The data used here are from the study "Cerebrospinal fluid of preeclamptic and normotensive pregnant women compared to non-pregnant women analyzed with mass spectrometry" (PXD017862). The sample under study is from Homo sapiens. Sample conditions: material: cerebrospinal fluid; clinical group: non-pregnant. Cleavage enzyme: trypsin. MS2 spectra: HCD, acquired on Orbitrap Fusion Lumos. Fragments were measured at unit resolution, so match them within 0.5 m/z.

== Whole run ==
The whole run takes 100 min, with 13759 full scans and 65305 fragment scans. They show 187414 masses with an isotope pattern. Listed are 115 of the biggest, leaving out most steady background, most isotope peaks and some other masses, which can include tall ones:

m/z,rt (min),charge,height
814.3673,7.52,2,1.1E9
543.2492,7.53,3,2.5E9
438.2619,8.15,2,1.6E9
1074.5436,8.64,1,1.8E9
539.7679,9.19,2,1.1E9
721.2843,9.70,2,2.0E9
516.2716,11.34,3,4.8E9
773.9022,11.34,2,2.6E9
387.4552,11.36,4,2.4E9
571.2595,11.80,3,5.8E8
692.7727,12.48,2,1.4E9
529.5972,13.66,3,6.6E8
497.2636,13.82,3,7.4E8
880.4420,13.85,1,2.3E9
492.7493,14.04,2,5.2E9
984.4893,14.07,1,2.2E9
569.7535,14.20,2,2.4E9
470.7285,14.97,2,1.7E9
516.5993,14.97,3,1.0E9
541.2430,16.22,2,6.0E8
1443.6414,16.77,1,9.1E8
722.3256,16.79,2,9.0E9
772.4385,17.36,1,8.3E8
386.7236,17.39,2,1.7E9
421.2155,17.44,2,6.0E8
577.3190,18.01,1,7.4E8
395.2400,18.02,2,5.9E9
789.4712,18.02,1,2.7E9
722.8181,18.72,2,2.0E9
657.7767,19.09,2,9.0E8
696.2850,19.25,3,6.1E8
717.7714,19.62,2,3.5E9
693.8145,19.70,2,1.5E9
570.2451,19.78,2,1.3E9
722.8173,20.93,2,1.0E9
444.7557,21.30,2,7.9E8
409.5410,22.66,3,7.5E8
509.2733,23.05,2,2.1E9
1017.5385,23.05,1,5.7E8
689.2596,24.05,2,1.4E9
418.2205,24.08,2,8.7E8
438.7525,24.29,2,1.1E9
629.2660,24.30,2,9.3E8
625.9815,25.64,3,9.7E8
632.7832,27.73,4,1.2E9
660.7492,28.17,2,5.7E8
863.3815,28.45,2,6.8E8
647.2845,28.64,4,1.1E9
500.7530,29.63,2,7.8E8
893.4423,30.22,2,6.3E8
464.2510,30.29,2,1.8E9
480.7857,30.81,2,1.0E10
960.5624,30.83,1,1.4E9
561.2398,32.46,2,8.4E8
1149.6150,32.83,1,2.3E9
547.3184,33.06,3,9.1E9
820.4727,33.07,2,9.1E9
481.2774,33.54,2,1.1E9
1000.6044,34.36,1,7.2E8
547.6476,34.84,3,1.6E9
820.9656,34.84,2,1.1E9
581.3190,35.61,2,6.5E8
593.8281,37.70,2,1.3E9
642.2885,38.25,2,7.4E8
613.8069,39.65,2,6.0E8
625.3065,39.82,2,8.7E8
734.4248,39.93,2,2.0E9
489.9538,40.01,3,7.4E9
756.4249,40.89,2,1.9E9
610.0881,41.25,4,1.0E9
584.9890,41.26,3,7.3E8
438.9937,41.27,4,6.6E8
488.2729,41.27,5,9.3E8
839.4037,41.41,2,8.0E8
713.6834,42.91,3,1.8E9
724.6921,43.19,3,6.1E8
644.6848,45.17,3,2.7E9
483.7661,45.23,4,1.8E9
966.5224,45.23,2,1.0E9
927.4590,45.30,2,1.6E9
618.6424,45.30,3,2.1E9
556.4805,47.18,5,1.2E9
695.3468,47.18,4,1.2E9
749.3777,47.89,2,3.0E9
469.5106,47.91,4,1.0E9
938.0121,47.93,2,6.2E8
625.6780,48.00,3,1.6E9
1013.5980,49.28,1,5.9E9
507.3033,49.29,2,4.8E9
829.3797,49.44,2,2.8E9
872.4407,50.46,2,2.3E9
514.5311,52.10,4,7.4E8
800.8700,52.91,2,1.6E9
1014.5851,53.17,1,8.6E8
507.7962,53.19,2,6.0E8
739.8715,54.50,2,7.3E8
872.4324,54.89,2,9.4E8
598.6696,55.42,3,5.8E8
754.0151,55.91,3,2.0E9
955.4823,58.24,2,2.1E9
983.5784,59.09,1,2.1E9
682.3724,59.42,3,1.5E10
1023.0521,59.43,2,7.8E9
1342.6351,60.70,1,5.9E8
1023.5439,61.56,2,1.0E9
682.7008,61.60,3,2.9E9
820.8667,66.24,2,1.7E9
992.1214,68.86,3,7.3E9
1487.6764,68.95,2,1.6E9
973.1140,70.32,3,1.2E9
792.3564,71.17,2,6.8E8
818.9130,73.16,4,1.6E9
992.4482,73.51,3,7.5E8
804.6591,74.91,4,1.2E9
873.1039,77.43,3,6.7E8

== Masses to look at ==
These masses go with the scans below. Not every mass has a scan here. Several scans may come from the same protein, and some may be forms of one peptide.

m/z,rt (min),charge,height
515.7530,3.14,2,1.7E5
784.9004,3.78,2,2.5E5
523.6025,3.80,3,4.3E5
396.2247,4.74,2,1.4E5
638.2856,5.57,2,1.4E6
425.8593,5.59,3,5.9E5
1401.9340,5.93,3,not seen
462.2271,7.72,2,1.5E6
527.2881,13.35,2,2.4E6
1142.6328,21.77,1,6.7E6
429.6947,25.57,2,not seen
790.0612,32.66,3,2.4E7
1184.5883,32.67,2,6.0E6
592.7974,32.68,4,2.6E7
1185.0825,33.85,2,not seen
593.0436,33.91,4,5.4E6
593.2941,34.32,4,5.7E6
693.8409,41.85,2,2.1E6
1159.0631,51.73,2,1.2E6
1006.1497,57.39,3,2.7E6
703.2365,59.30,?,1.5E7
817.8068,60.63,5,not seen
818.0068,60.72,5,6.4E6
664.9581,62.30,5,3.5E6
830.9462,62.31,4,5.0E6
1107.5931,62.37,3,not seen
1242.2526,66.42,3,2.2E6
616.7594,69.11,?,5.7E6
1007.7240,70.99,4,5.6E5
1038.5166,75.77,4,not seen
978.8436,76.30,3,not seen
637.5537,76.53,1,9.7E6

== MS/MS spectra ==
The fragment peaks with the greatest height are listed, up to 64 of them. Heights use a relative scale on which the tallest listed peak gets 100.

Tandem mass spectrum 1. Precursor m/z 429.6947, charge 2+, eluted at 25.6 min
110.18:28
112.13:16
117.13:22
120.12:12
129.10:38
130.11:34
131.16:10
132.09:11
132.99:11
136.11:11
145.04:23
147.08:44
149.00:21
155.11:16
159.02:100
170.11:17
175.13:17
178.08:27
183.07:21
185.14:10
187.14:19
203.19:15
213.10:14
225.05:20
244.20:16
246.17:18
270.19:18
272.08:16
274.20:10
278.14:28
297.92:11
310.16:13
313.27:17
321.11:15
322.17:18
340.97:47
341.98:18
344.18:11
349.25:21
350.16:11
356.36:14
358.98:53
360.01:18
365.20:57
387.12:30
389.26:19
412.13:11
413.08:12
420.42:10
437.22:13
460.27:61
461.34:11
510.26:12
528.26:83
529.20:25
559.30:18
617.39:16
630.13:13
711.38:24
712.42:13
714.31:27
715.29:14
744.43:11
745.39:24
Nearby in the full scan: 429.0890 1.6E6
Best hit: GSEDPEPK
Confidence: possible
Protein: Receptor-type tyrosine-protein phosphatase S (PTPRS, Q13332), if the peptide is right
Ions assigned:
y1	147.08
y2	244.20
y6	714.31
b2	145.04
b3	274.20
b4	389.26
y1-H2O	129.10
a2	117.13
a3	246.17
y6 isotope	715.29

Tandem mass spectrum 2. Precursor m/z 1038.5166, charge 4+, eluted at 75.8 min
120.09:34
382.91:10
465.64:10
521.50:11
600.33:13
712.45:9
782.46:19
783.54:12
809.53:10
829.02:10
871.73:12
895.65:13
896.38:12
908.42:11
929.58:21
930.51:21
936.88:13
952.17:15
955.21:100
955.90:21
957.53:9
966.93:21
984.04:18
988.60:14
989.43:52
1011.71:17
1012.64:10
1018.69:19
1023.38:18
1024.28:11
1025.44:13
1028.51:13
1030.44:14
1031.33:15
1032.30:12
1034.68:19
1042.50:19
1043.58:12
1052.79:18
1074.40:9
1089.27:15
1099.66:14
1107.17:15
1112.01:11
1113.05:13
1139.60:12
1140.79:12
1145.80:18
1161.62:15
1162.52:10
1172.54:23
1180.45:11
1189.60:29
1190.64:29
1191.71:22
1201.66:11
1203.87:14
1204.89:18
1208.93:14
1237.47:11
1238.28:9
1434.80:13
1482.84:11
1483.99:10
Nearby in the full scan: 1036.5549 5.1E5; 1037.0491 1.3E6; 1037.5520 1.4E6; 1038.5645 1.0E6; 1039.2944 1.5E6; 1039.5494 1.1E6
Best hit: unassigned

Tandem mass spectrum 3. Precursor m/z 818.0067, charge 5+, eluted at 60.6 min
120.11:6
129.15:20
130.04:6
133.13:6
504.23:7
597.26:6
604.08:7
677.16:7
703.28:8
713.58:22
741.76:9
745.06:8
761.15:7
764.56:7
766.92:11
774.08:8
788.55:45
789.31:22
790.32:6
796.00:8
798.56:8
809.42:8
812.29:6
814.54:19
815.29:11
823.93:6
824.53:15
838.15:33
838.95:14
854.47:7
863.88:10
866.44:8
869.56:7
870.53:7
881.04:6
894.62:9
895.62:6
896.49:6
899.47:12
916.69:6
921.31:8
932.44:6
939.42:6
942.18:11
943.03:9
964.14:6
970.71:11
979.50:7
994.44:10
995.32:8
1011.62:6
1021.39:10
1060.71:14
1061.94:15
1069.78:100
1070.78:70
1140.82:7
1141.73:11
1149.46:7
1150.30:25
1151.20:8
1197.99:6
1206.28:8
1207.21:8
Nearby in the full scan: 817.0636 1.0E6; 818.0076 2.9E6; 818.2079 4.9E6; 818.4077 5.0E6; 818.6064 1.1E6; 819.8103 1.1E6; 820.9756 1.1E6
Best hit: KAPDAGGC(cam)LHADPDLGVLC(cam)PTGC(cam)QLQEALLQ(deam)QERPIR selected as M+1
Confidence: possible
Other possibilities: KAPDAGGC(cam)LHADPDLGVLC(cam)PTGC(cam)QLQ(deam)EALLQQERPIR selected as M+1 (possible)
Protein: Fibrinogen beta chain (FGB, P02675)
Ions assigned (top candidate):
y6	798.56
y12^2	741.76
y15^2	942.18
y16^2	970.71
y18^2	1069.78
y18^3	713.58
y19^2	1149.46
y19^3	766.92
y20^2	1206.28
b7	597.26
b9	870.53
b10^2	504.23
b14^2	703.28
b17^2	838.15
b18^2	894.62
a10	979.50
b16^2 or b23^3	788.55
precursor-H2O^5	814.54

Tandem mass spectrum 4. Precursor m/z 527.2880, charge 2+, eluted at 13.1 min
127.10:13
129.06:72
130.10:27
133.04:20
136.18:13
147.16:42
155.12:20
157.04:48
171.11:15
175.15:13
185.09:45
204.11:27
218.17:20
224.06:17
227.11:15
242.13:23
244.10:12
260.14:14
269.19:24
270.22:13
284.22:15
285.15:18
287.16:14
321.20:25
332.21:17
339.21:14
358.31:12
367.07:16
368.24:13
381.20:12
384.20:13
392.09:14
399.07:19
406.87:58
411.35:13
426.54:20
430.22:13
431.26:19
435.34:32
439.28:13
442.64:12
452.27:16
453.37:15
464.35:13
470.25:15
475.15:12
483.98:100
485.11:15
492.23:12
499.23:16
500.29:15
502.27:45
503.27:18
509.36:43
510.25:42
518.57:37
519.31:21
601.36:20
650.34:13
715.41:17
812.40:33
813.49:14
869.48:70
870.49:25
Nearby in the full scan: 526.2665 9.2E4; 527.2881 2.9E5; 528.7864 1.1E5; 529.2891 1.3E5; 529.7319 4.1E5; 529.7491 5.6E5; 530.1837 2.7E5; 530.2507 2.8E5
Best hit: SPGPNVAVNAK
Confidence: confident
Protein: Basement membrane-specific heparan sulfate proteoglycan core protein (HSPG2, P98160)
Ions assigned:
y1	147.16
y2	218.17
y3	332.21
y4	431.26
y5	502.27
y6	601.36
y7	715.41
y7^2	358.31
y8	812.40
y8^2	406.87
y9	869.48
y9^2	435.34
y10^2	483.98
b2	185.09
b3	242.13
b4	339.21
y1-H2O	129.06
b3-H2O	224.06
b4-H2O	321.20
a2	157.04
precursor-H2O^2	518.57
y5 isotope	503.27
y8 isotope	813.49
y9 isotope	870.49

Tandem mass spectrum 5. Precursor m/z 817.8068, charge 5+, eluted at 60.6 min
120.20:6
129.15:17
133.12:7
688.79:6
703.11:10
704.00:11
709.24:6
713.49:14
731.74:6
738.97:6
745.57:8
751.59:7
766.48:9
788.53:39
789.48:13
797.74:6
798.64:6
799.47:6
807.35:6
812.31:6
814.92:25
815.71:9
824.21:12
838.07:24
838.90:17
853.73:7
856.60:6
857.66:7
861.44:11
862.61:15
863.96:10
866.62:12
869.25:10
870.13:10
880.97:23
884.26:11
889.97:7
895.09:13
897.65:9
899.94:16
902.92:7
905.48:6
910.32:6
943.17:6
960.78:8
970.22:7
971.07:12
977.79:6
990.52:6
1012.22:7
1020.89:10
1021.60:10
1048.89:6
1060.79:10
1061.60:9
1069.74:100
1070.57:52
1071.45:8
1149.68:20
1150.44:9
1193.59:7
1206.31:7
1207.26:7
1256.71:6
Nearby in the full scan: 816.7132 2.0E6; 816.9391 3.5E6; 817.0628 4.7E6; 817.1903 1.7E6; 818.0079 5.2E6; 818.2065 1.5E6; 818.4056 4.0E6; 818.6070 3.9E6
Best hit: KAPDAGGC(cam)LHADPDLGVLC(cam)PTGC(cam)QLQEALLQQ(deam)ERPIR
Confidence: possible
Other possibilities: KAPDAGGC(cam)LHADPDLGVLC(cam)PTGC(cam)QLQEALLQ(deam)QERPIR (unlikely); KAPDAGGC(cam)LHADPDLGVLC(cam)PTGC(cam)QLQ(deam)EALLQQERPIR (unlikely); KAPDAGGC(cam)LHADPDLGVLC(cam)PTGC(cam)Q(deam)LQEALLQQERPIR (unlikely)
Protein: Fibrinogen beta chain (FGB, P02675), if the peptide is right
Ions assigned (top candidate):
y18^2	1069.74
y18^3	713.49
y19^2	1149.68
y20^2	1206.31
y22^3	856.60
b12	1193.59
b17^2	838.07
y18-H2O^2	1060.79
b10-NH3	990.52
b16^2 or b23^3	788.53

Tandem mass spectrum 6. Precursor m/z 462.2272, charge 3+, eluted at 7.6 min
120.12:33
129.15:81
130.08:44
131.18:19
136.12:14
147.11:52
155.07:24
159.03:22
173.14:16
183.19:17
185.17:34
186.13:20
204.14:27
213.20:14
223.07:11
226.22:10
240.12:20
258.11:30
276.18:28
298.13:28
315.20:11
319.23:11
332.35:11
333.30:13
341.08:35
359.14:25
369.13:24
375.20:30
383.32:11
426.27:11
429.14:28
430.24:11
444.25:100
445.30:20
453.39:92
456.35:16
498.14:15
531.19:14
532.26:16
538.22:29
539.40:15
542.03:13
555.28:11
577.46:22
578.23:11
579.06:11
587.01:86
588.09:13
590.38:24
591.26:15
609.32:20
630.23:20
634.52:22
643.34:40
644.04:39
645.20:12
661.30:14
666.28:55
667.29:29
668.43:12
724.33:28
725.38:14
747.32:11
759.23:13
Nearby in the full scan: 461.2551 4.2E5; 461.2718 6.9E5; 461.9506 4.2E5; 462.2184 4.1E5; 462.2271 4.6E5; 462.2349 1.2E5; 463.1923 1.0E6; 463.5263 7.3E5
Best hit: QEATTVSC(cam)FRGK selected as M+1
Confidence: likely
Other possibilities: GSASSTSM(ox)EKAKGK (unlikely)
Protein: Hepatocyte growth factor-like protein (MST1, P26927), if the peptide is right
Ions assigned (top candidate):
y1	147.11
y2	204.14
b2	258.11
b5	531.19
b6	630.23
b7^2	359.14
y1-H2O	129.15
b2-H2O	240.12
F immonium	120.12

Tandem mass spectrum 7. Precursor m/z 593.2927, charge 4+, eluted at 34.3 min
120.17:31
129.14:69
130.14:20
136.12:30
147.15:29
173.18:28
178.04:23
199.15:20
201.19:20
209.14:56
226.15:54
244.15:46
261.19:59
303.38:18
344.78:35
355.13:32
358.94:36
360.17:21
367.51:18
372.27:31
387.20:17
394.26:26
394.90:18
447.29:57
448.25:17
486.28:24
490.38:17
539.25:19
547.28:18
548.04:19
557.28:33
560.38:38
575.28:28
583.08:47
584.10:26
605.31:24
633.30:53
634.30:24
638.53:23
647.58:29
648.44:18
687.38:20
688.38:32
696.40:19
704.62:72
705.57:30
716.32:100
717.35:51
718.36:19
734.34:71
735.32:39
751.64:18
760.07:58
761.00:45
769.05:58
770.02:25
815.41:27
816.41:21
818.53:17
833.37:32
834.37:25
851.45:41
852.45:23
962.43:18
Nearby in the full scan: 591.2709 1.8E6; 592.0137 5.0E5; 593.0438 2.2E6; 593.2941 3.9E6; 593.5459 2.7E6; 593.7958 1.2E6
Best hit: AHYGGFTVQ(deam)NEANKYQISVNK selected as M+1
Confidence: possible
Other possibilities: AHYGGFTVQNEAN(deam)KYQISVNK selected as M+1 (possible)
Protein: Fibrinogen beta chain (FGB, P02675)
Ions assigned (top candidate):
y1	147.15
y2	261.19
y4	447.29
y5	560.38
y6	688.38
y6^2	344.78
y7	851.45
y8^2	490.38
y9^2	547.28
y10^2	583.08
y11^2	647.58
y12^2	704.62
y13^2	769.05
y14^2	818.53
b2	209.14
b3	372.27
b5	486.28
b6	633.30
b7	734.34
b8	833.37
b9	962.43
b14^2	760.07
y1-H2O	129.14
b7-H2O	716.32
b8-H2O	815.41
a6	605.31
y11-H2O^2 or b12^2	638.53
F immonium	120.17
Y immonium	136.12
y4 isotope	448.25
b6 isotope	634.30
b7-H2O isotope	717.35
b7 isotope	735.32
y7 isotope	852.45

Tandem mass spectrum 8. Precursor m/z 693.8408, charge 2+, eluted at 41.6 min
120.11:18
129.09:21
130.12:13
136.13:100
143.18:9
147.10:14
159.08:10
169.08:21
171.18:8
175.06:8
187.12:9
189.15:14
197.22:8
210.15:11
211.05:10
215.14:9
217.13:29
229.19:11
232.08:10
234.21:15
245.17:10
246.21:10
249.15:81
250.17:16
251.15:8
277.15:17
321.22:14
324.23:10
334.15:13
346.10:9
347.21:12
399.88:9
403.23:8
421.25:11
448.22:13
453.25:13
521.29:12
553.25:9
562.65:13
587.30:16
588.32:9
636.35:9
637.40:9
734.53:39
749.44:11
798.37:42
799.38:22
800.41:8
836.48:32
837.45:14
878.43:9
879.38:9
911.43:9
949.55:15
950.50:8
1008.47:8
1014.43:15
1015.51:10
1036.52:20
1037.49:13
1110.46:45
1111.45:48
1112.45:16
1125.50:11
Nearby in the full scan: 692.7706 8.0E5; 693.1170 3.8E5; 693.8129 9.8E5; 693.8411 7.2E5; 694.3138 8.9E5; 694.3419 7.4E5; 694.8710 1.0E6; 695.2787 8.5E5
Best hit: LMQCLPNPEDVK
Confidence: confident
Protein: C4b-binding protein alpha chain (C4BPA, P04003)
Ions assigned:
y1	147.10
y5	587.30
y7	798.37
y7^2	399.88
y8	911.43
y9	1014.43
b2	245.17
y1-H2O	129.09
y2-NH3	229.19
y10-NH3	1125.50
b9-H2O	1008.47
a2	217.13
a4	448.22
y7 isotope	799.38
y9 isotope	1015.51

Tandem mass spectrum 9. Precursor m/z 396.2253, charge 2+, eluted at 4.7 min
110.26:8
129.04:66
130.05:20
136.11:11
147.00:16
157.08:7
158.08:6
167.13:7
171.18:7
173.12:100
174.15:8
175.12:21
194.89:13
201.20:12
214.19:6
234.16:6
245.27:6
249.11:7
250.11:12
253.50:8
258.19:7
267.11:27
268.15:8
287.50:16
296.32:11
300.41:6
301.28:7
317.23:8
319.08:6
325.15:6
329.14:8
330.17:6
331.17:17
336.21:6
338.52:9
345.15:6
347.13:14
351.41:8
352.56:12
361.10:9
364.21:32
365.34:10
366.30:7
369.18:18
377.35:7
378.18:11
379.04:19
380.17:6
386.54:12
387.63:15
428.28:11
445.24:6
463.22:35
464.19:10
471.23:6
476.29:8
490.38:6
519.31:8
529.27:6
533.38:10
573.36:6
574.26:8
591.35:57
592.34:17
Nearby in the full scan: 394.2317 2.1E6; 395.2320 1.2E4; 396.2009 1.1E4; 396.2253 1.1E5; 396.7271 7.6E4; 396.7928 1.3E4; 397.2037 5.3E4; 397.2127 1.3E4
Best hit: SLKVNCK
Confidence: confident
Protein: Inter-alpha-trypsin inhibitor heavy chain H1 (ITIH1, P19827)
Ions assigned:
y1	147.00
y2	250.11
y3	364.21
y4	463.22
y5	591.35
y5^2	296.32
b2	201.20
b3	329.14
b4	428.28
y1-H2O	129.04
y3-NH3	347.13
y4-H2O	445.24
y5-H2O	573.36
y5-NH3	574.26
a2	173.12
a3	301.28
y3 isotope	365.34
y4 isotope	464.19
y5 isotope	592.34

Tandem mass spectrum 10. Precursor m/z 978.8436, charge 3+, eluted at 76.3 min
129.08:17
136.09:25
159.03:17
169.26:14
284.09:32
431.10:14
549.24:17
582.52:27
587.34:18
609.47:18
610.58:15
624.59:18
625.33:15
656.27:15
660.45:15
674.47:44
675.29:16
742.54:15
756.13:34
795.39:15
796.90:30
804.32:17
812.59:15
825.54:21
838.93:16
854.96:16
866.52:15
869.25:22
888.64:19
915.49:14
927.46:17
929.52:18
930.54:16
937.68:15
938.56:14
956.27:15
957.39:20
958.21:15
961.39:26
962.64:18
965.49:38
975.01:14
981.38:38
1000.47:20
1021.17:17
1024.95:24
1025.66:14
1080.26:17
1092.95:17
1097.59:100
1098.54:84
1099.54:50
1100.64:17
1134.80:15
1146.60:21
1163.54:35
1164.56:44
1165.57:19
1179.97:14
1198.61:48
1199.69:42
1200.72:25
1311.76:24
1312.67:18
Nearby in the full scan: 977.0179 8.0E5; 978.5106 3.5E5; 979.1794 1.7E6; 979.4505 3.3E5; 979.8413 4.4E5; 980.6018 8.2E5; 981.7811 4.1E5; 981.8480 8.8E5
Best hit: TPECPSHTQPLGVYLLTPAVQDLWLR
Confidence: probable
Protein: Immunoglobulin delta heavy chain (P0DOX3) (or a close relative)
Ions assigned:
y4	587.34
y7	929.52
y8	1000.47
y9	1097.59
y9^2	549.24
y10	1198.61
y11	1311.76
b4	431.10
b9	981.38
b13^2	674.47
b14^2	756.13
b15^2	812.59
b16^2	869.25
a11	1163.54
Y immonium	136.09
W immonium	159.03
y9 isotope	1098.54
y10 isotope	1199.69
y11 isotope	1312.67

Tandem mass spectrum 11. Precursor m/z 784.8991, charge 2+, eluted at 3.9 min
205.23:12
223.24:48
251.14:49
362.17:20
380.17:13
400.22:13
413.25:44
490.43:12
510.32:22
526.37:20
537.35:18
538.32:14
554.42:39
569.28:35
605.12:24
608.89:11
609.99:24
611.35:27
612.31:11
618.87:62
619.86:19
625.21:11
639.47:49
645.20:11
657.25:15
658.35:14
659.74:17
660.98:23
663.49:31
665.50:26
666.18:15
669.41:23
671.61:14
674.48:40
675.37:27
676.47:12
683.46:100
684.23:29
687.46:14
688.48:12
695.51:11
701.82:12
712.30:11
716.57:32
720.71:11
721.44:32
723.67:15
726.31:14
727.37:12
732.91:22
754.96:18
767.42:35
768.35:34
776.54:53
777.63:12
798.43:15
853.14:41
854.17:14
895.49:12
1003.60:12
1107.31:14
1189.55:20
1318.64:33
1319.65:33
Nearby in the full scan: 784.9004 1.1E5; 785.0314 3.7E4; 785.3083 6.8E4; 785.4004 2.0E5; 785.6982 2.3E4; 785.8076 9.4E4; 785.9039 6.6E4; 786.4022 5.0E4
Best hit: HIEGETEVHHRPK
Confidence: confident
Protein: Cadherin-18 (CDH18, Q13634)
Ions assigned:
y3	400.22
y4	537.35
y5	674.48
y8	1003.60
y10	1189.55
y11	1318.64
y11^2	659.74
y12^2	716.57
b2	251.14
b3	380.17
b8	895.49
b11^2	663.49
b3-H2O	362.17
a2	223.24
y11 isotope	1319.65

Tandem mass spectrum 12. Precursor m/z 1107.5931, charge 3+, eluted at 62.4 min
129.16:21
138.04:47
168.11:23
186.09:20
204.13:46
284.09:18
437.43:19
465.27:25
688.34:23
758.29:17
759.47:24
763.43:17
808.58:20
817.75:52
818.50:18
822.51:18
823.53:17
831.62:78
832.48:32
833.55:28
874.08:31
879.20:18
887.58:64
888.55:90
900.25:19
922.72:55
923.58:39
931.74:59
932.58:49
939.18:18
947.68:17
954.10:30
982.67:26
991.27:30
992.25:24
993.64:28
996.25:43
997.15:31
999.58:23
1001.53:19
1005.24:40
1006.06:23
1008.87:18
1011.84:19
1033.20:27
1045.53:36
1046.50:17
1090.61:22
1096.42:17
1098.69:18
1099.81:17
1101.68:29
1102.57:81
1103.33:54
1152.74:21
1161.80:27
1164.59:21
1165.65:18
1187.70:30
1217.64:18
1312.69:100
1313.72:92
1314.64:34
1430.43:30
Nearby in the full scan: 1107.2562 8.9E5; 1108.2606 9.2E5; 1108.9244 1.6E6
Best hit: EC(cam)SKLPLRITYYHLSFPTNIQAPAVVFR
Confidence: possible
Protein: Isoform C of Fibulin-1 (FBLN1, P23142-4), if the peptide is right
Ions assigned:
y6	688.34
y7	759.47
y8	887.58
y12	1312.69
b13^2	831.62
b15^2	931.74
b16^2	1005.24
b20^2	1217.64
b14-H2O^2	879.20
b15-H2O^2	922.72
b16-H2O^2	996.25
y9-H2O or y25^3	982.67
precursor-H2O^3	1101.68
y12 isotope	1313.72

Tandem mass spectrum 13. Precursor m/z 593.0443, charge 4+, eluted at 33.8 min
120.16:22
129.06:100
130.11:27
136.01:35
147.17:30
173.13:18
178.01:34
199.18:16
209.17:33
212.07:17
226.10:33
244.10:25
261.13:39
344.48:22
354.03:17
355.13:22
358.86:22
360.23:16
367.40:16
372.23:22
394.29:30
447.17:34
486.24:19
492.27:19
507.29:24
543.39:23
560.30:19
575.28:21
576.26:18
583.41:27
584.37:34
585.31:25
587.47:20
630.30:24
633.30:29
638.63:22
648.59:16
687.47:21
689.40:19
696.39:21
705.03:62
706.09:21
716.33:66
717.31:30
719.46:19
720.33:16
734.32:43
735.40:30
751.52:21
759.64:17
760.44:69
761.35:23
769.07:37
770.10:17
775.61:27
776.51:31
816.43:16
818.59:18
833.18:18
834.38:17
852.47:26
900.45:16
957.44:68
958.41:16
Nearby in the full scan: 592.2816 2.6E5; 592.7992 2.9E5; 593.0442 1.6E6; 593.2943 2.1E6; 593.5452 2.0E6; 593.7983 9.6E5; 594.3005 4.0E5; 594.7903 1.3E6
Best hit: AHYGGFTVQNEANKYQ(deam)ISVNK
Confidence: probable
Protein: Fibrinogen beta chain (FGB, P02675)
Ions assigned:
y1	147.17
y2	261.13
y3	360.23
y4	447.17
y5	560.30
y6	689.40
y7	852.47
y10^2	583.41
y12^2	705.03
y13^2	769.07
y14^2	818.59
b2	209.17
b3	372.23
b5	486.24
b6	633.30
b7	734.32
b14^2	759.64
y1-H2O	129.06
b7-H2O	716.33
y2-NH3 or b5^2	244.10
F immonium	120.16
Y immonium	136.01
b7-H2O isotope	717.31

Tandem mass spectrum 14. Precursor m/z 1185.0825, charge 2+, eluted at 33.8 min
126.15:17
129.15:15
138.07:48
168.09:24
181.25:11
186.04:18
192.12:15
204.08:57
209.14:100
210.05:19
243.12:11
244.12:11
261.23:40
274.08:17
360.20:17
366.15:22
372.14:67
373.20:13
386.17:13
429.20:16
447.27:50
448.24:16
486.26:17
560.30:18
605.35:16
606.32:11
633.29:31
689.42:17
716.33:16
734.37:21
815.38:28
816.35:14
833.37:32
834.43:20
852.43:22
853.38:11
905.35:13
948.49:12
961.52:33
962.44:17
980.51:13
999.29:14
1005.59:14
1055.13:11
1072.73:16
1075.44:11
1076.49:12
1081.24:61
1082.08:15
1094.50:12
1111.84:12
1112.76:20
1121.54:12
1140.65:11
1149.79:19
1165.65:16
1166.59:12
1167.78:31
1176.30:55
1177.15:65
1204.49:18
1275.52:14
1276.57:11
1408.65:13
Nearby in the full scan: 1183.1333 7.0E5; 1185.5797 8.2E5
Same neutral mass as scan 13, at another charge and at about the same time. The peaks in common include scan 13's b6, b7, y2, y3, y4, y5, y6 and y7.
Best hit: AHYGGFTVQNEANKYQ(deam)ISVNK
Confidence: confident
Protein: Fibrinogen beta chain (FGB, P02675)
Ions assigned:
y2	261.23
y3	360.20
y4	447.27
y5	560.30
y6	689.42
y7	852.43
y8	980.51
y9	1094.50
y10	1165.65
y12	1408.65
y19^2	1081.24
y20^2	1149.79
b2	209.14
b3	372.14
b4	429.20
b5	486.26
b6	633.29
b7	734.37
b8	833.37
b9	961.52
b10	1075.44
b11	1204.49
b12	1275.52
b18^2	1005.59
b19^2	1055.13
y1-H2O	129.15
y2-H2O	243.12
y2-NH3	244.12
y9-H2O	1076.49
b7-H2O	716.33
b8-H2O	815.38
a2	181.25
a6	605.35
precursor-H2O^2	1176.30
b3 isotope	373.20
y4 isotope	448.24
b8-H2O isotope	816.35
y7 isotope	853.38
b9 isotope	962.44
y10 isotope	1166.59
b12 isotope	1276.57

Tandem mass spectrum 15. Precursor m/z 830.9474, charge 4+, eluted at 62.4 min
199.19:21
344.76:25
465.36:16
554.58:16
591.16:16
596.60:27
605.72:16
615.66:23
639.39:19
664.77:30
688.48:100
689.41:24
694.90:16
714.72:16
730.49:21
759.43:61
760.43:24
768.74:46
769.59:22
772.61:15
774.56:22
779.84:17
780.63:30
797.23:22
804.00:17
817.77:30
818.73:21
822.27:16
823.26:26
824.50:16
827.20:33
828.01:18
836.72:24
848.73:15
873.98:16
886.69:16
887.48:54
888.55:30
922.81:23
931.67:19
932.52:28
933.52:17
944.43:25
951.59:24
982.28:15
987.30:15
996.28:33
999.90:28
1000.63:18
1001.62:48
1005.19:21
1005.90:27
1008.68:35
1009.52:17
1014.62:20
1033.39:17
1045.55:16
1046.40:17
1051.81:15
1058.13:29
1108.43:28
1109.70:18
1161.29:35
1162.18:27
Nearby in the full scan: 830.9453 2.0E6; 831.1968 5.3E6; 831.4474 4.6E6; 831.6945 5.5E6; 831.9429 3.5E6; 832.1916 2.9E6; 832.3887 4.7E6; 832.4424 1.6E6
Best hit: EC(cam)SKLPLRITYYHLSFPTNIQAPAVVFR
Confidence: probable
Protein: Isoform C of Fibulin-1 (FBLN1, P23142-4)
Ions assigned:
y5	591.16
y6	688.48
y6^2	344.76
y7	759.43
y8	887.48
y9	1000.63
b15^2	931.67
b16^2	1005.19
b19^2	1161.29
b16-H2O^2	996.28
y6 isotope	689.41
y7 isotope	760.43
y8 isotope	888.55

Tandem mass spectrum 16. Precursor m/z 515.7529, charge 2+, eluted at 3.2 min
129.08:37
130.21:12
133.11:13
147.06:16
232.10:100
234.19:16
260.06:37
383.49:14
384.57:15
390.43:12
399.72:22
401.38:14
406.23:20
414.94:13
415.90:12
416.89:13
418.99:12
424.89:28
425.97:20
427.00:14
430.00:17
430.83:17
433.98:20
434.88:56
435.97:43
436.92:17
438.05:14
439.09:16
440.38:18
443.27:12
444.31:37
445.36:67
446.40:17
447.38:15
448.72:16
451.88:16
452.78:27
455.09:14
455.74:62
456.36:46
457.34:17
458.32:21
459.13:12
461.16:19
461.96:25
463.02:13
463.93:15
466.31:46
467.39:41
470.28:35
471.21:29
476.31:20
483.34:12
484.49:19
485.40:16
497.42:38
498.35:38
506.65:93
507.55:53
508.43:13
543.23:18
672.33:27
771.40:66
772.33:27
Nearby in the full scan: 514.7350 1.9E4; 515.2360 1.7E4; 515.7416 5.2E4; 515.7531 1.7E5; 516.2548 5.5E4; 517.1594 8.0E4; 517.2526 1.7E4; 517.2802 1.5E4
Best hit: C(cam)VVQ(deam)HTASK
Confidence: confident
Protein: Immunoglobulin delta heavy chain (P0DOX3) (or a close relative)
Ions assigned:
y1	147.06
y2	234.19
y4	406.23
y5	543.23
y6	672.33
y7	771.40
b2	260.06
y1-H2O	129.08
a1	133.11
a2	232.10
precursor-H2O^2	506.65
y7 isotope	772.33

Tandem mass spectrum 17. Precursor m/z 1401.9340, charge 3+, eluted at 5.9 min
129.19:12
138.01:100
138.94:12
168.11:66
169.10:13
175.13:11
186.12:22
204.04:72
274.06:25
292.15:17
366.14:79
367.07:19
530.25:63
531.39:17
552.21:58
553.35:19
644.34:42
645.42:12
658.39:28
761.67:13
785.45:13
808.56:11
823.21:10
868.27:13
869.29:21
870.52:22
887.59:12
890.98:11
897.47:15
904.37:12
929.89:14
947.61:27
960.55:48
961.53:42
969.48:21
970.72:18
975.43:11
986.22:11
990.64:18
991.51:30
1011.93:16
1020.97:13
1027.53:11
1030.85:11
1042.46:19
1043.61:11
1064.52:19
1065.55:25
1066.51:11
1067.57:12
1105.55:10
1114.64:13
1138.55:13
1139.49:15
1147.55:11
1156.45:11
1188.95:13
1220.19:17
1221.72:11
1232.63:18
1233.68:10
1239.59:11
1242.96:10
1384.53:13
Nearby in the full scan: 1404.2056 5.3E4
Best hit: no peptide assigned

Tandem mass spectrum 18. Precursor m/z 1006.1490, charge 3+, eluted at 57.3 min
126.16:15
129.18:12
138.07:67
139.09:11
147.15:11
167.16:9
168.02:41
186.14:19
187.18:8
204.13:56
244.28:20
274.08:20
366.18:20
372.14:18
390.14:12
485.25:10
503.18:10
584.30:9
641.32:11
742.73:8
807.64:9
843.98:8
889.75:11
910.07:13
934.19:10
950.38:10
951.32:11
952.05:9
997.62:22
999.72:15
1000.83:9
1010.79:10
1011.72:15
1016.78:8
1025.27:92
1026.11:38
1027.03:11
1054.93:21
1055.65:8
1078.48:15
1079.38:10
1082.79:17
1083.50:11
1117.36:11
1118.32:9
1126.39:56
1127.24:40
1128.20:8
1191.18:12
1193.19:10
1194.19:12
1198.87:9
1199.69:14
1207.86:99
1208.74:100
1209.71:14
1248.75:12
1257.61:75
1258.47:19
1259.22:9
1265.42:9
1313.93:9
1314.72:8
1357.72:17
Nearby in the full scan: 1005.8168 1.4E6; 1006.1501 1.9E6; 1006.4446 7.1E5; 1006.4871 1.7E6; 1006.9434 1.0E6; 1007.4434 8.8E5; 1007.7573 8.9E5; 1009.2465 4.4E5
Best hit: SSQSLVYSDGNTYLNWFQQ(deam)RPGQSPR
Confidence: unlikely
Other possibilities: SSQSLVYSDGNTYLNWFQ(deam)QRPGQSPR (unlikely); SSQSLVYSDGNTYLN(deam)WFQQRPGQSPR (unlikely); SSQSLVYSDGN(deam)TYLNWFQQRPGQSPR (unlikely)
Protein: Immunoglobulin kappa variable 2-30 (IGKV2-30, P06310) (or a close relative)
Ions assigned (top candidate):
y4^2	244.28
y6	641.32
y14^2	889.75
y17^2	1025.27
y18^2	1083.50
y19^2	1126.39
y20^2	1207.86
y21^2	1257.61
y23^2	1357.72
b4	390.14
b5	503.18
y21-H2O^2	1248.75
b4-H2O	372.14
b5-H2O	485.25
b6-H2O	584.30
b9-NH3	950.38
a2	147.15

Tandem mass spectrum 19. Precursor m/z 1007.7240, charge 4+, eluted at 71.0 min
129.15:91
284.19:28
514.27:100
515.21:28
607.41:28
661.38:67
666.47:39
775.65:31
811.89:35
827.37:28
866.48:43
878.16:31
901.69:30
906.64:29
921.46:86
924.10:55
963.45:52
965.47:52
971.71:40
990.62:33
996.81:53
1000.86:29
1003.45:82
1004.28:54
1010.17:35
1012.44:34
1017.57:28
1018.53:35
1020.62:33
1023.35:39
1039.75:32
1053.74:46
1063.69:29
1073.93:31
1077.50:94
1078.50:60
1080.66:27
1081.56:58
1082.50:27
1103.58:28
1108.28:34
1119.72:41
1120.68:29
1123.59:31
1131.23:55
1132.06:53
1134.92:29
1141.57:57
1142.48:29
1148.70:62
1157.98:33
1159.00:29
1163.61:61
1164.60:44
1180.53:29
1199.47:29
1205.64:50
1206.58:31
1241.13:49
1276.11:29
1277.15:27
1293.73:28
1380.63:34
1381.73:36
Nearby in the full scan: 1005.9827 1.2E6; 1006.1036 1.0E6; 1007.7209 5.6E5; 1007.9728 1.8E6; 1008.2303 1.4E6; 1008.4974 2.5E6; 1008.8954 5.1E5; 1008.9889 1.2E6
Best hit: YFQC(cam)NPEALSSEDGAHTLTC(cam)ALMLLNTDLHGHNIGK
Confidence: possible
Ions assigned:
y9	990.62
y11	1205.64
y21^2	1180.53
b9	1123.59
b20^2	1141.57
y1-H2O	129.15
y6-H2O	607.41
precursor-H2O^4	1003.45
y11 isotope	1206.58

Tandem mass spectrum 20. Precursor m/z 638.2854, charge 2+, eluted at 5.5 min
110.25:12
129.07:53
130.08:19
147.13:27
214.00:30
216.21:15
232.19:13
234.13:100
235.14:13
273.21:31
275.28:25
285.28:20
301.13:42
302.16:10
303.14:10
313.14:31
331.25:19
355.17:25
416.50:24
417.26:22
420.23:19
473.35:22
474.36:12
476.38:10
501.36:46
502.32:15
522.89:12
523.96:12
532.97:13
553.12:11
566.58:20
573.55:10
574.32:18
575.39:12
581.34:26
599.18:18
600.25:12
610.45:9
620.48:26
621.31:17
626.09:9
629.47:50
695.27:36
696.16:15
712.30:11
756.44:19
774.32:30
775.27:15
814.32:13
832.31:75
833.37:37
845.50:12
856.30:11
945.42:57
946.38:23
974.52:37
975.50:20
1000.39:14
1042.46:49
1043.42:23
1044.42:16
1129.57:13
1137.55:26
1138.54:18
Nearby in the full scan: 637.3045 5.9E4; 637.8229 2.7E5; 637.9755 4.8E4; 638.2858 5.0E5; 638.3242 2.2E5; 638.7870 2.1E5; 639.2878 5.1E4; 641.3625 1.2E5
Best hit: GSSVIHC(cam)DADSK
Confidence: confident
Protein: C4b-binding protein alpha chain (C4BPA, P04003)
Ions assigned:
y1	147.13
y2	234.13
y4	420.23
y6	695.27
y7	832.31
y8	945.42
y8^2	473.35
y9^2	522.89
b3	232.19
b4	331.25
b6	581.34
b8	856.30
b10	1042.46
b11	1129.57
y1-H2O	129.07
y7-H2O	814.32
b3-H2O	214.00
b4-H2O	313.14
a4	303.14
precursor-H2O^2	629.47
y6 isotope	696.16
y7 isotope	833.37
y8 isotope	946.38
b10 isotope	1043.42

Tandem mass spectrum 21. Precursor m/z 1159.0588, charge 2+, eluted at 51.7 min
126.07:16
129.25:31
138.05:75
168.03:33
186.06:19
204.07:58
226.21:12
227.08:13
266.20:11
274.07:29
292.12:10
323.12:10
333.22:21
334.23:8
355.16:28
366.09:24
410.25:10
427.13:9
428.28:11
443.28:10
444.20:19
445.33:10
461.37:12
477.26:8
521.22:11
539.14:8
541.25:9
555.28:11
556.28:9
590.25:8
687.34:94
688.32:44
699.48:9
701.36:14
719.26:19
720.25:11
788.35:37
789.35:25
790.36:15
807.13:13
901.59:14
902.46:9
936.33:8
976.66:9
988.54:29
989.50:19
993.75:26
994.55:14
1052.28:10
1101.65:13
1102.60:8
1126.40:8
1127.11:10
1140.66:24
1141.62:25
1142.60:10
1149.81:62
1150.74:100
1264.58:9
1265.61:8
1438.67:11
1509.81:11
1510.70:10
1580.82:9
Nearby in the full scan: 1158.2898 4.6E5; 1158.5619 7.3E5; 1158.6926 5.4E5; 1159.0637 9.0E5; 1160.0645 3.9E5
Best hit: QSN(deam)NKYAASSYLSLTPEQWK selected as M+1
Confidence: probable
Protein: Immunoglobulin lambda-1 light chain (P0DOX8) (or a close relative)
Ions assigned:
y2	333.22
y3	461.37
y4	590.25
y5	687.34
y6	788.35
y7	901.59
y8	988.54
y9	1101.65
y10	1264.58
y12	1438.67
y13	1509.81
y14	1580.82
y16^2	936.33
y17^2	993.75
b10	1052.28
y1-H2O	129.25
y3-H2O	443.28
y3-NH3	444.20
b4-H2O	427.13
b4-NH3	428.28
b5-H2O	555.28
b6-NH3	719.26
precursor-H2O^2	1149.81
y5 isotope	688.32
b6-NH3 isotope	720.25
y7 isotope	902.46
y8 isotope	989.50
y9 isotope	1102.60
y10 isotope	1265.61

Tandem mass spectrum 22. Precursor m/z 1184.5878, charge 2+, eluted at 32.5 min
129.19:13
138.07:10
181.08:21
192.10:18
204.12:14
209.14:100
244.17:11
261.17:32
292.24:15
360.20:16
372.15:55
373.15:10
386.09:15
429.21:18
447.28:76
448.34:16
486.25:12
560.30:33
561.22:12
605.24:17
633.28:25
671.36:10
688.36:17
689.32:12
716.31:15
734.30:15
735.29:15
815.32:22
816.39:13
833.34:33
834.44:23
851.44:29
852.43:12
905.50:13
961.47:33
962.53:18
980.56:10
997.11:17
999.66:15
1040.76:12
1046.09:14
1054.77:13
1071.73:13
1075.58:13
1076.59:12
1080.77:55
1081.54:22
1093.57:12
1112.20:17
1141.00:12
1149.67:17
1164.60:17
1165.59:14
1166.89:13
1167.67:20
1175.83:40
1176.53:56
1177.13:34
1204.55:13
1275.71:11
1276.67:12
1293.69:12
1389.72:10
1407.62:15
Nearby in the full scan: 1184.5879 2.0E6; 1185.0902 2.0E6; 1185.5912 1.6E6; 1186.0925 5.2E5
Relative to scan 13, the neutral mass is about 0.99 Da lighter. Recurring here: that scan's b3, b5, b6, b7, y2, y3, y4 and y5.
Best hit: AHYGGFTVQNEANKYQISVNK
Confidence: confident
Protein: Fibrinogen beta chain (FGB, P02675)
Ions assigned:
y2	261.17
y3	360.20
y4	447.28
y5	560.30
y6	688.36
y7	851.44
y9	1093.57
y10	1164.60
y11	1293.69
y12	1407.62
y19^2	1080.77
b2	209.14
b3	372.15
b4	429.21
b5	486.25
b6	633.28
b7	734.30
b8	833.34
b9	961.47
b11	1204.55
y1-H2O	129.19
y2-NH3	244.17
y6-NH3	671.36
y11-NH3	1276.67
b7-H2O	716.31
b8-H2O	815.32
a2	181.08
a6	605.24
b10 or y9-H2O	1075.58
y11-H2O or b12	1275.71
b13 or y12-H2O	1389.72
precursor-H2O^2	1175.83
b3 isotope	373.15
y4 isotope	448.34
y5 isotope	561.22
b8-H2O isotope	816.39
y7 isotope	852.43
y10 isotope	1165.59

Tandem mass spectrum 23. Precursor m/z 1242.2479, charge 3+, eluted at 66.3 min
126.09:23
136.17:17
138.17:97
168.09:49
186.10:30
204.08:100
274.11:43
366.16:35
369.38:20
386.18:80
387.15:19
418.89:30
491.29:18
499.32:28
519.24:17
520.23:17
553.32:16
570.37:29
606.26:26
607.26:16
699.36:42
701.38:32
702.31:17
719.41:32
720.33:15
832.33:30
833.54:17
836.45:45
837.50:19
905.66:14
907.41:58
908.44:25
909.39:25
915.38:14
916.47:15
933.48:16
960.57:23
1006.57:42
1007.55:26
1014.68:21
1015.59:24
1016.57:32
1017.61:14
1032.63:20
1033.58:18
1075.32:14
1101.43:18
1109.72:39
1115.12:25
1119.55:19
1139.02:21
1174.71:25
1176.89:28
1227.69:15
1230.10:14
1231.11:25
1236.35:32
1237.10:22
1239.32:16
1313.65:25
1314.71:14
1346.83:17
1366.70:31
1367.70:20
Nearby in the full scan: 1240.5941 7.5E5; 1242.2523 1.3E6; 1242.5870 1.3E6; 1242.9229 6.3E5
Best hit: YFAHSILTVSEEEWN(deam)TGQTYTC(cam)VVAHEALPNR selected as M+1
Confidence: likely
Other possibilities: YFAHSILTVSEEEWNTGQ(deam)TYTC(cam)VVAHEALPNR selected as M+1 (unlikely); YFAHSILTVSEEEWN(deam)TGQ(deam)TYTC(cam)VVAHEALPNR (unlikely)
Protein: Immunoglobulin mu heavy chain (P0DOX6)
Ions assigned (top candidate):
y3	386.18
y4	499.32
y5	570.37
y6	699.36
y7	836.45
y7^2	418.89
y8	907.41
y9	1006.57
y12	1366.70
y18^2	1016.57
y19^2	1109.72
y23^2	1346.83
y29^3	1115.12
b4	519.24
b5	606.26
b6	719.41
b7	832.33
b8	933.48
b9	1032.63
b10	1119.55
b6-H2O	701.38
b8-H2O	915.38
a4	491.29
y5-NH3 or y10^2	553.32
y3 isotope	387.15
b6-H2O isotope	702.31
b6 isotope	720.33
y7 isotope	837.50
y9 isotope	1007.55
y12 isotope	1367.70

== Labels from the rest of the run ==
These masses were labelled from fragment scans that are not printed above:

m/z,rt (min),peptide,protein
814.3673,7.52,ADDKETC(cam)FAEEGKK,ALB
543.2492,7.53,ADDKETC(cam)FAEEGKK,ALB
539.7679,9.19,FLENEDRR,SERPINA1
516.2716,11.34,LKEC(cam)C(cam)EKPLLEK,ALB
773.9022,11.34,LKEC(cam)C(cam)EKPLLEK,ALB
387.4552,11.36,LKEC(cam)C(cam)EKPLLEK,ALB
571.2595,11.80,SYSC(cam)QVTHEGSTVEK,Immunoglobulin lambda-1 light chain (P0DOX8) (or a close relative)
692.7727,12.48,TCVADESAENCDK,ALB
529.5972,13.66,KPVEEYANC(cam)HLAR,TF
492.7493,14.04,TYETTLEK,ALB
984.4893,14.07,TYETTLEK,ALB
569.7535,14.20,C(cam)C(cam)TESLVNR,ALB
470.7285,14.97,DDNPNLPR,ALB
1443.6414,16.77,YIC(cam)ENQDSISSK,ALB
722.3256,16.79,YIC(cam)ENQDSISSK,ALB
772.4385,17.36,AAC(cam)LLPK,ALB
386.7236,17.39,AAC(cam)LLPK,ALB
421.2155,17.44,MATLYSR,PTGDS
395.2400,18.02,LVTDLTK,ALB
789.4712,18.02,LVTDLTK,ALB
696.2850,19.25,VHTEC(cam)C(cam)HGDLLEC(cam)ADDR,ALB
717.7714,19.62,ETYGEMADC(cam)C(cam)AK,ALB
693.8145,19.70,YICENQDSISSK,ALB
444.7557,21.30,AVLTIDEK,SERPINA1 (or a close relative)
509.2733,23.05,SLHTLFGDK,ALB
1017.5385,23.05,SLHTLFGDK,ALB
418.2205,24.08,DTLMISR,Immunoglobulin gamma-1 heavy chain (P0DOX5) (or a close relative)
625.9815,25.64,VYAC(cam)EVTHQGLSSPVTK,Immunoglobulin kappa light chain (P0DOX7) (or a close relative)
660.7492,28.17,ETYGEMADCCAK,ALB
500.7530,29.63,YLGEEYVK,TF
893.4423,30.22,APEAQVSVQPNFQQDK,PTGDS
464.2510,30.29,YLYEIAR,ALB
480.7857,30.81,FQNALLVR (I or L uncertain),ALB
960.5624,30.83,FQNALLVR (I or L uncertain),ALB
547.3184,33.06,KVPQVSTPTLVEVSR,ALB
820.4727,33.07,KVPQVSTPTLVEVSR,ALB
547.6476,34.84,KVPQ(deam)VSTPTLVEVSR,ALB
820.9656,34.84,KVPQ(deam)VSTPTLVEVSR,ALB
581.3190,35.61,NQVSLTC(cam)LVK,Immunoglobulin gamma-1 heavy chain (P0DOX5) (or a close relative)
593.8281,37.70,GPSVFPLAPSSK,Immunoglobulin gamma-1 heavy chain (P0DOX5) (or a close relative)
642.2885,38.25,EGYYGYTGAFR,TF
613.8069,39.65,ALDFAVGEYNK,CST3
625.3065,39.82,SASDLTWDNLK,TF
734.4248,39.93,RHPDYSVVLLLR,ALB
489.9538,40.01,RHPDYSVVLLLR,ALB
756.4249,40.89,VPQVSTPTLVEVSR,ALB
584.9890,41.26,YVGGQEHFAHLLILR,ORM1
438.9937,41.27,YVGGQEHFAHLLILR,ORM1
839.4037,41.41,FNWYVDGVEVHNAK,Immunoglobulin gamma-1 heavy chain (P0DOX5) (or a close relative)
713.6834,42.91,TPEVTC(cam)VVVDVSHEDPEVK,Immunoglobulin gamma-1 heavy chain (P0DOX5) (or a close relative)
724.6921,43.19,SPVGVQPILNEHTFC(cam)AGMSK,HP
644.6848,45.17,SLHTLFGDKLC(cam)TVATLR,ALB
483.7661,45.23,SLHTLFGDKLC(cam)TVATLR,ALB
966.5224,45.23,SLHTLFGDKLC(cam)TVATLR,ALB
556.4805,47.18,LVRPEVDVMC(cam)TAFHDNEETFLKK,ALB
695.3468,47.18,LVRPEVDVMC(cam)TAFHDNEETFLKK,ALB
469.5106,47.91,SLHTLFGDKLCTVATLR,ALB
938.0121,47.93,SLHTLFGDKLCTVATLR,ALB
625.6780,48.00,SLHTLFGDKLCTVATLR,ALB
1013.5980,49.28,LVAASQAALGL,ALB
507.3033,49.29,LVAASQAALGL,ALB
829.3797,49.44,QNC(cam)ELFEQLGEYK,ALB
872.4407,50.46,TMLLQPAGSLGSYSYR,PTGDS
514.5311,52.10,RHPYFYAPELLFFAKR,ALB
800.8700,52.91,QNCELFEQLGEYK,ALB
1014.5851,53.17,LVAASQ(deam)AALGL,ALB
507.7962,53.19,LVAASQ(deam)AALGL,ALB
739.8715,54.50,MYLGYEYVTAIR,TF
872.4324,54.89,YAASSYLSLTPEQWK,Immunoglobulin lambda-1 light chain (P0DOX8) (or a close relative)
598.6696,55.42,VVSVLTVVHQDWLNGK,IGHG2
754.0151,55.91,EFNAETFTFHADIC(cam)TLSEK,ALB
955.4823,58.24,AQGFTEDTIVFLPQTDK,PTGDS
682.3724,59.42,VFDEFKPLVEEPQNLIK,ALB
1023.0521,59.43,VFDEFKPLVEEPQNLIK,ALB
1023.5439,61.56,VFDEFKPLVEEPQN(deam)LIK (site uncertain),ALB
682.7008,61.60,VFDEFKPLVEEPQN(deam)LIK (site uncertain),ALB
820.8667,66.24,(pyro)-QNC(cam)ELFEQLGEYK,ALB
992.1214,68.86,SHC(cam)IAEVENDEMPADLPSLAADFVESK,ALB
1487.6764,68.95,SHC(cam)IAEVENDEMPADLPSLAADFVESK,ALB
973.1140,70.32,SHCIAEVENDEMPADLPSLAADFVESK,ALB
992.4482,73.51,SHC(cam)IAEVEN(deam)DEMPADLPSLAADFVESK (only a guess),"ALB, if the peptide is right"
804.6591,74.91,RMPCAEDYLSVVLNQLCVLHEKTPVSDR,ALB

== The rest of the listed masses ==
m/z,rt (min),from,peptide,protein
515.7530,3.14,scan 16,C(cam)VVQ(deam)HTASK,Immunoglobulin delta heavy chain (P0DOX3) (or a close relative)
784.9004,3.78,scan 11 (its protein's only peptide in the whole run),HIEGETEVHHRPK,CDH18 (rests on one peptide)
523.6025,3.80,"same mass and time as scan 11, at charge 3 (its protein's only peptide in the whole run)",HIEGETEVHHRPK,CDH18 (rests on one peptide)
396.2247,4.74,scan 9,SLKVNCK,ITIH1
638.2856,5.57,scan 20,GSSVIHC(cam)DADSK,C4BPA
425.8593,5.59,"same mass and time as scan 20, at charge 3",GSSVIHC(cam)DADSK,C4BPA
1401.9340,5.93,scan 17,unlabelled,-
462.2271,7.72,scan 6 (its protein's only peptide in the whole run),QEATTVSC(cam)FRGK selected as M+1 (uncertain),"MST1, if the peptide is right (rests on one peptide)"
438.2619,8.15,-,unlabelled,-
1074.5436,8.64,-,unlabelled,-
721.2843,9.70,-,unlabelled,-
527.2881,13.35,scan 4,SPGPNVAVNAK,HSPG2
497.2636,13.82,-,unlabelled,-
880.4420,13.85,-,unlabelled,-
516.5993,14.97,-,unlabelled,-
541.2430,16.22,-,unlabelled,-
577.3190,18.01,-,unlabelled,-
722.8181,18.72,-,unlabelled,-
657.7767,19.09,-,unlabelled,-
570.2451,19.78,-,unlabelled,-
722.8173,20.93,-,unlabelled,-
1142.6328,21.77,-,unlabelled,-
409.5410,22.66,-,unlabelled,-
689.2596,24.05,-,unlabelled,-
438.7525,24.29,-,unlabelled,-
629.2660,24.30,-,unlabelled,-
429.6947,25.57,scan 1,GSEDPEPK (only a guess),"PTPRS, if the peptide is right"
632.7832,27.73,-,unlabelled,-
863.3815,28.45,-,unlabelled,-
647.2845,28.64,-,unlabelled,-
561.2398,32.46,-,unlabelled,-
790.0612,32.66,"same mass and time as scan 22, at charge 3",AHYGGFTVQNEANKYQISVNK,FGB
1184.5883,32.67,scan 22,AHYGGFTVQNEANKYQISVNK,FGB
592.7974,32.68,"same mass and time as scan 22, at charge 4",AHYGGFTVQNEANKYQISVNK,FGB
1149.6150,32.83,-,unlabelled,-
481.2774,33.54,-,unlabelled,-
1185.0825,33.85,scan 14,AHYGGFTVQNEANKYQ(deam)ISVNK,FGB
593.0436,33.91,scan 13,AHYGGFTVQNEANKYQ(deam)ISVNK,FGB
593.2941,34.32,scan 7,AHYGGFTVQ(deam)NEANKYQISVNK selected as M+1 (uncertain),FGB
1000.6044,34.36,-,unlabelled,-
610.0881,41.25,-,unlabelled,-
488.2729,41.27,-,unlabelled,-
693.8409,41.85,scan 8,LMQCLPNPEDVK,C4BPA
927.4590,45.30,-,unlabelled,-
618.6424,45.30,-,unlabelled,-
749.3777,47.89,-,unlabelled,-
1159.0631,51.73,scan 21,QSN(deam)NKYAASSYLSLTPEQWK selected as M+1,Immunoglobulin lambda-1 light chain (P0DOX8) (or a close relative)
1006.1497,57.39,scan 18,SSQSLVYSDGNTYLNWFQQ(deam)RPGQSPR (site uncertain),IGKV2-30 (or a close relative)
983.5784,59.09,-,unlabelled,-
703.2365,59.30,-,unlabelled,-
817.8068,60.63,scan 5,KAPDAGGC(cam)LHADPDLGVLC(cam)PTGC(cam)QLQEALLQQ(deam)ERPIR (only a guess),"FGB, if the peptide is right"
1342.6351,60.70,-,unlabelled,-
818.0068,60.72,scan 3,KAPDAGGC(cam)LHADPDLGVLC(cam)PTGC(cam)QLQEALLQ(deam)QERPIR selected as M+1 (uncertain),FGB
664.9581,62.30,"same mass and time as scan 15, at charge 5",EC(cam)SKLPLRITYYHLSFPTNIQAPAVVFR,FBLN1
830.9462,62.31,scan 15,EC(cam)SKLPLRITYYHLSFPTNIQAPAVVFR,FBLN1
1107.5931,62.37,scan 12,EC(cam)SKLPLRITYYHLSFPTNIQAPAVVFR (uncertain),"FBLN1, if the peptide is right"
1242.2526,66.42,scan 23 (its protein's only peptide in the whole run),YFAHSILTVSEEEWN(deam)TGQTYTC(cam)VVAHEALPNR selected as M+1 (uncertain),Immunoglobulin mu heavy chain (P0DOX6) (rests on one peptide)
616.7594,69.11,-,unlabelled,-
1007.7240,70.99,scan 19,YFQC(cam)NPEALSSEDGAHTLTC(cam)ALMLLNTDLHGHNIGK (only a guess),-
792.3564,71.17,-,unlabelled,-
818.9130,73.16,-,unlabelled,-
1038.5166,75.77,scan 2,unlabelled,-
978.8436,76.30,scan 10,TPECPSHTQPLGVYLLTPAVQDLWLR,Immunoglobulin delta heavy chain (P0DOX3) (or a close relative)
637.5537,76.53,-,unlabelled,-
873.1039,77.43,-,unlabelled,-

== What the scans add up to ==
- Scans 3, 7, 13, 14 and 22: 2 peptides of Fibrinogen beta chain (FGB, P02675). These scans cover residues 88-124 and 354-374 of its 491 residues. Scan 5 may belong here too.
- Scans 8 and 20: 2 peptides of C4b-binding protein alpha chain (C4BPA, P04003). These scans cover residues 275-286 and 555-566 of its 597 residues.
- Scans 10 and 16: 2 peptides of Immunoglobulin delta heavy chain (P0DOX3). These scans cover residues 213-221 and 287-312 of its 512 residues. Each could also come from a close relative.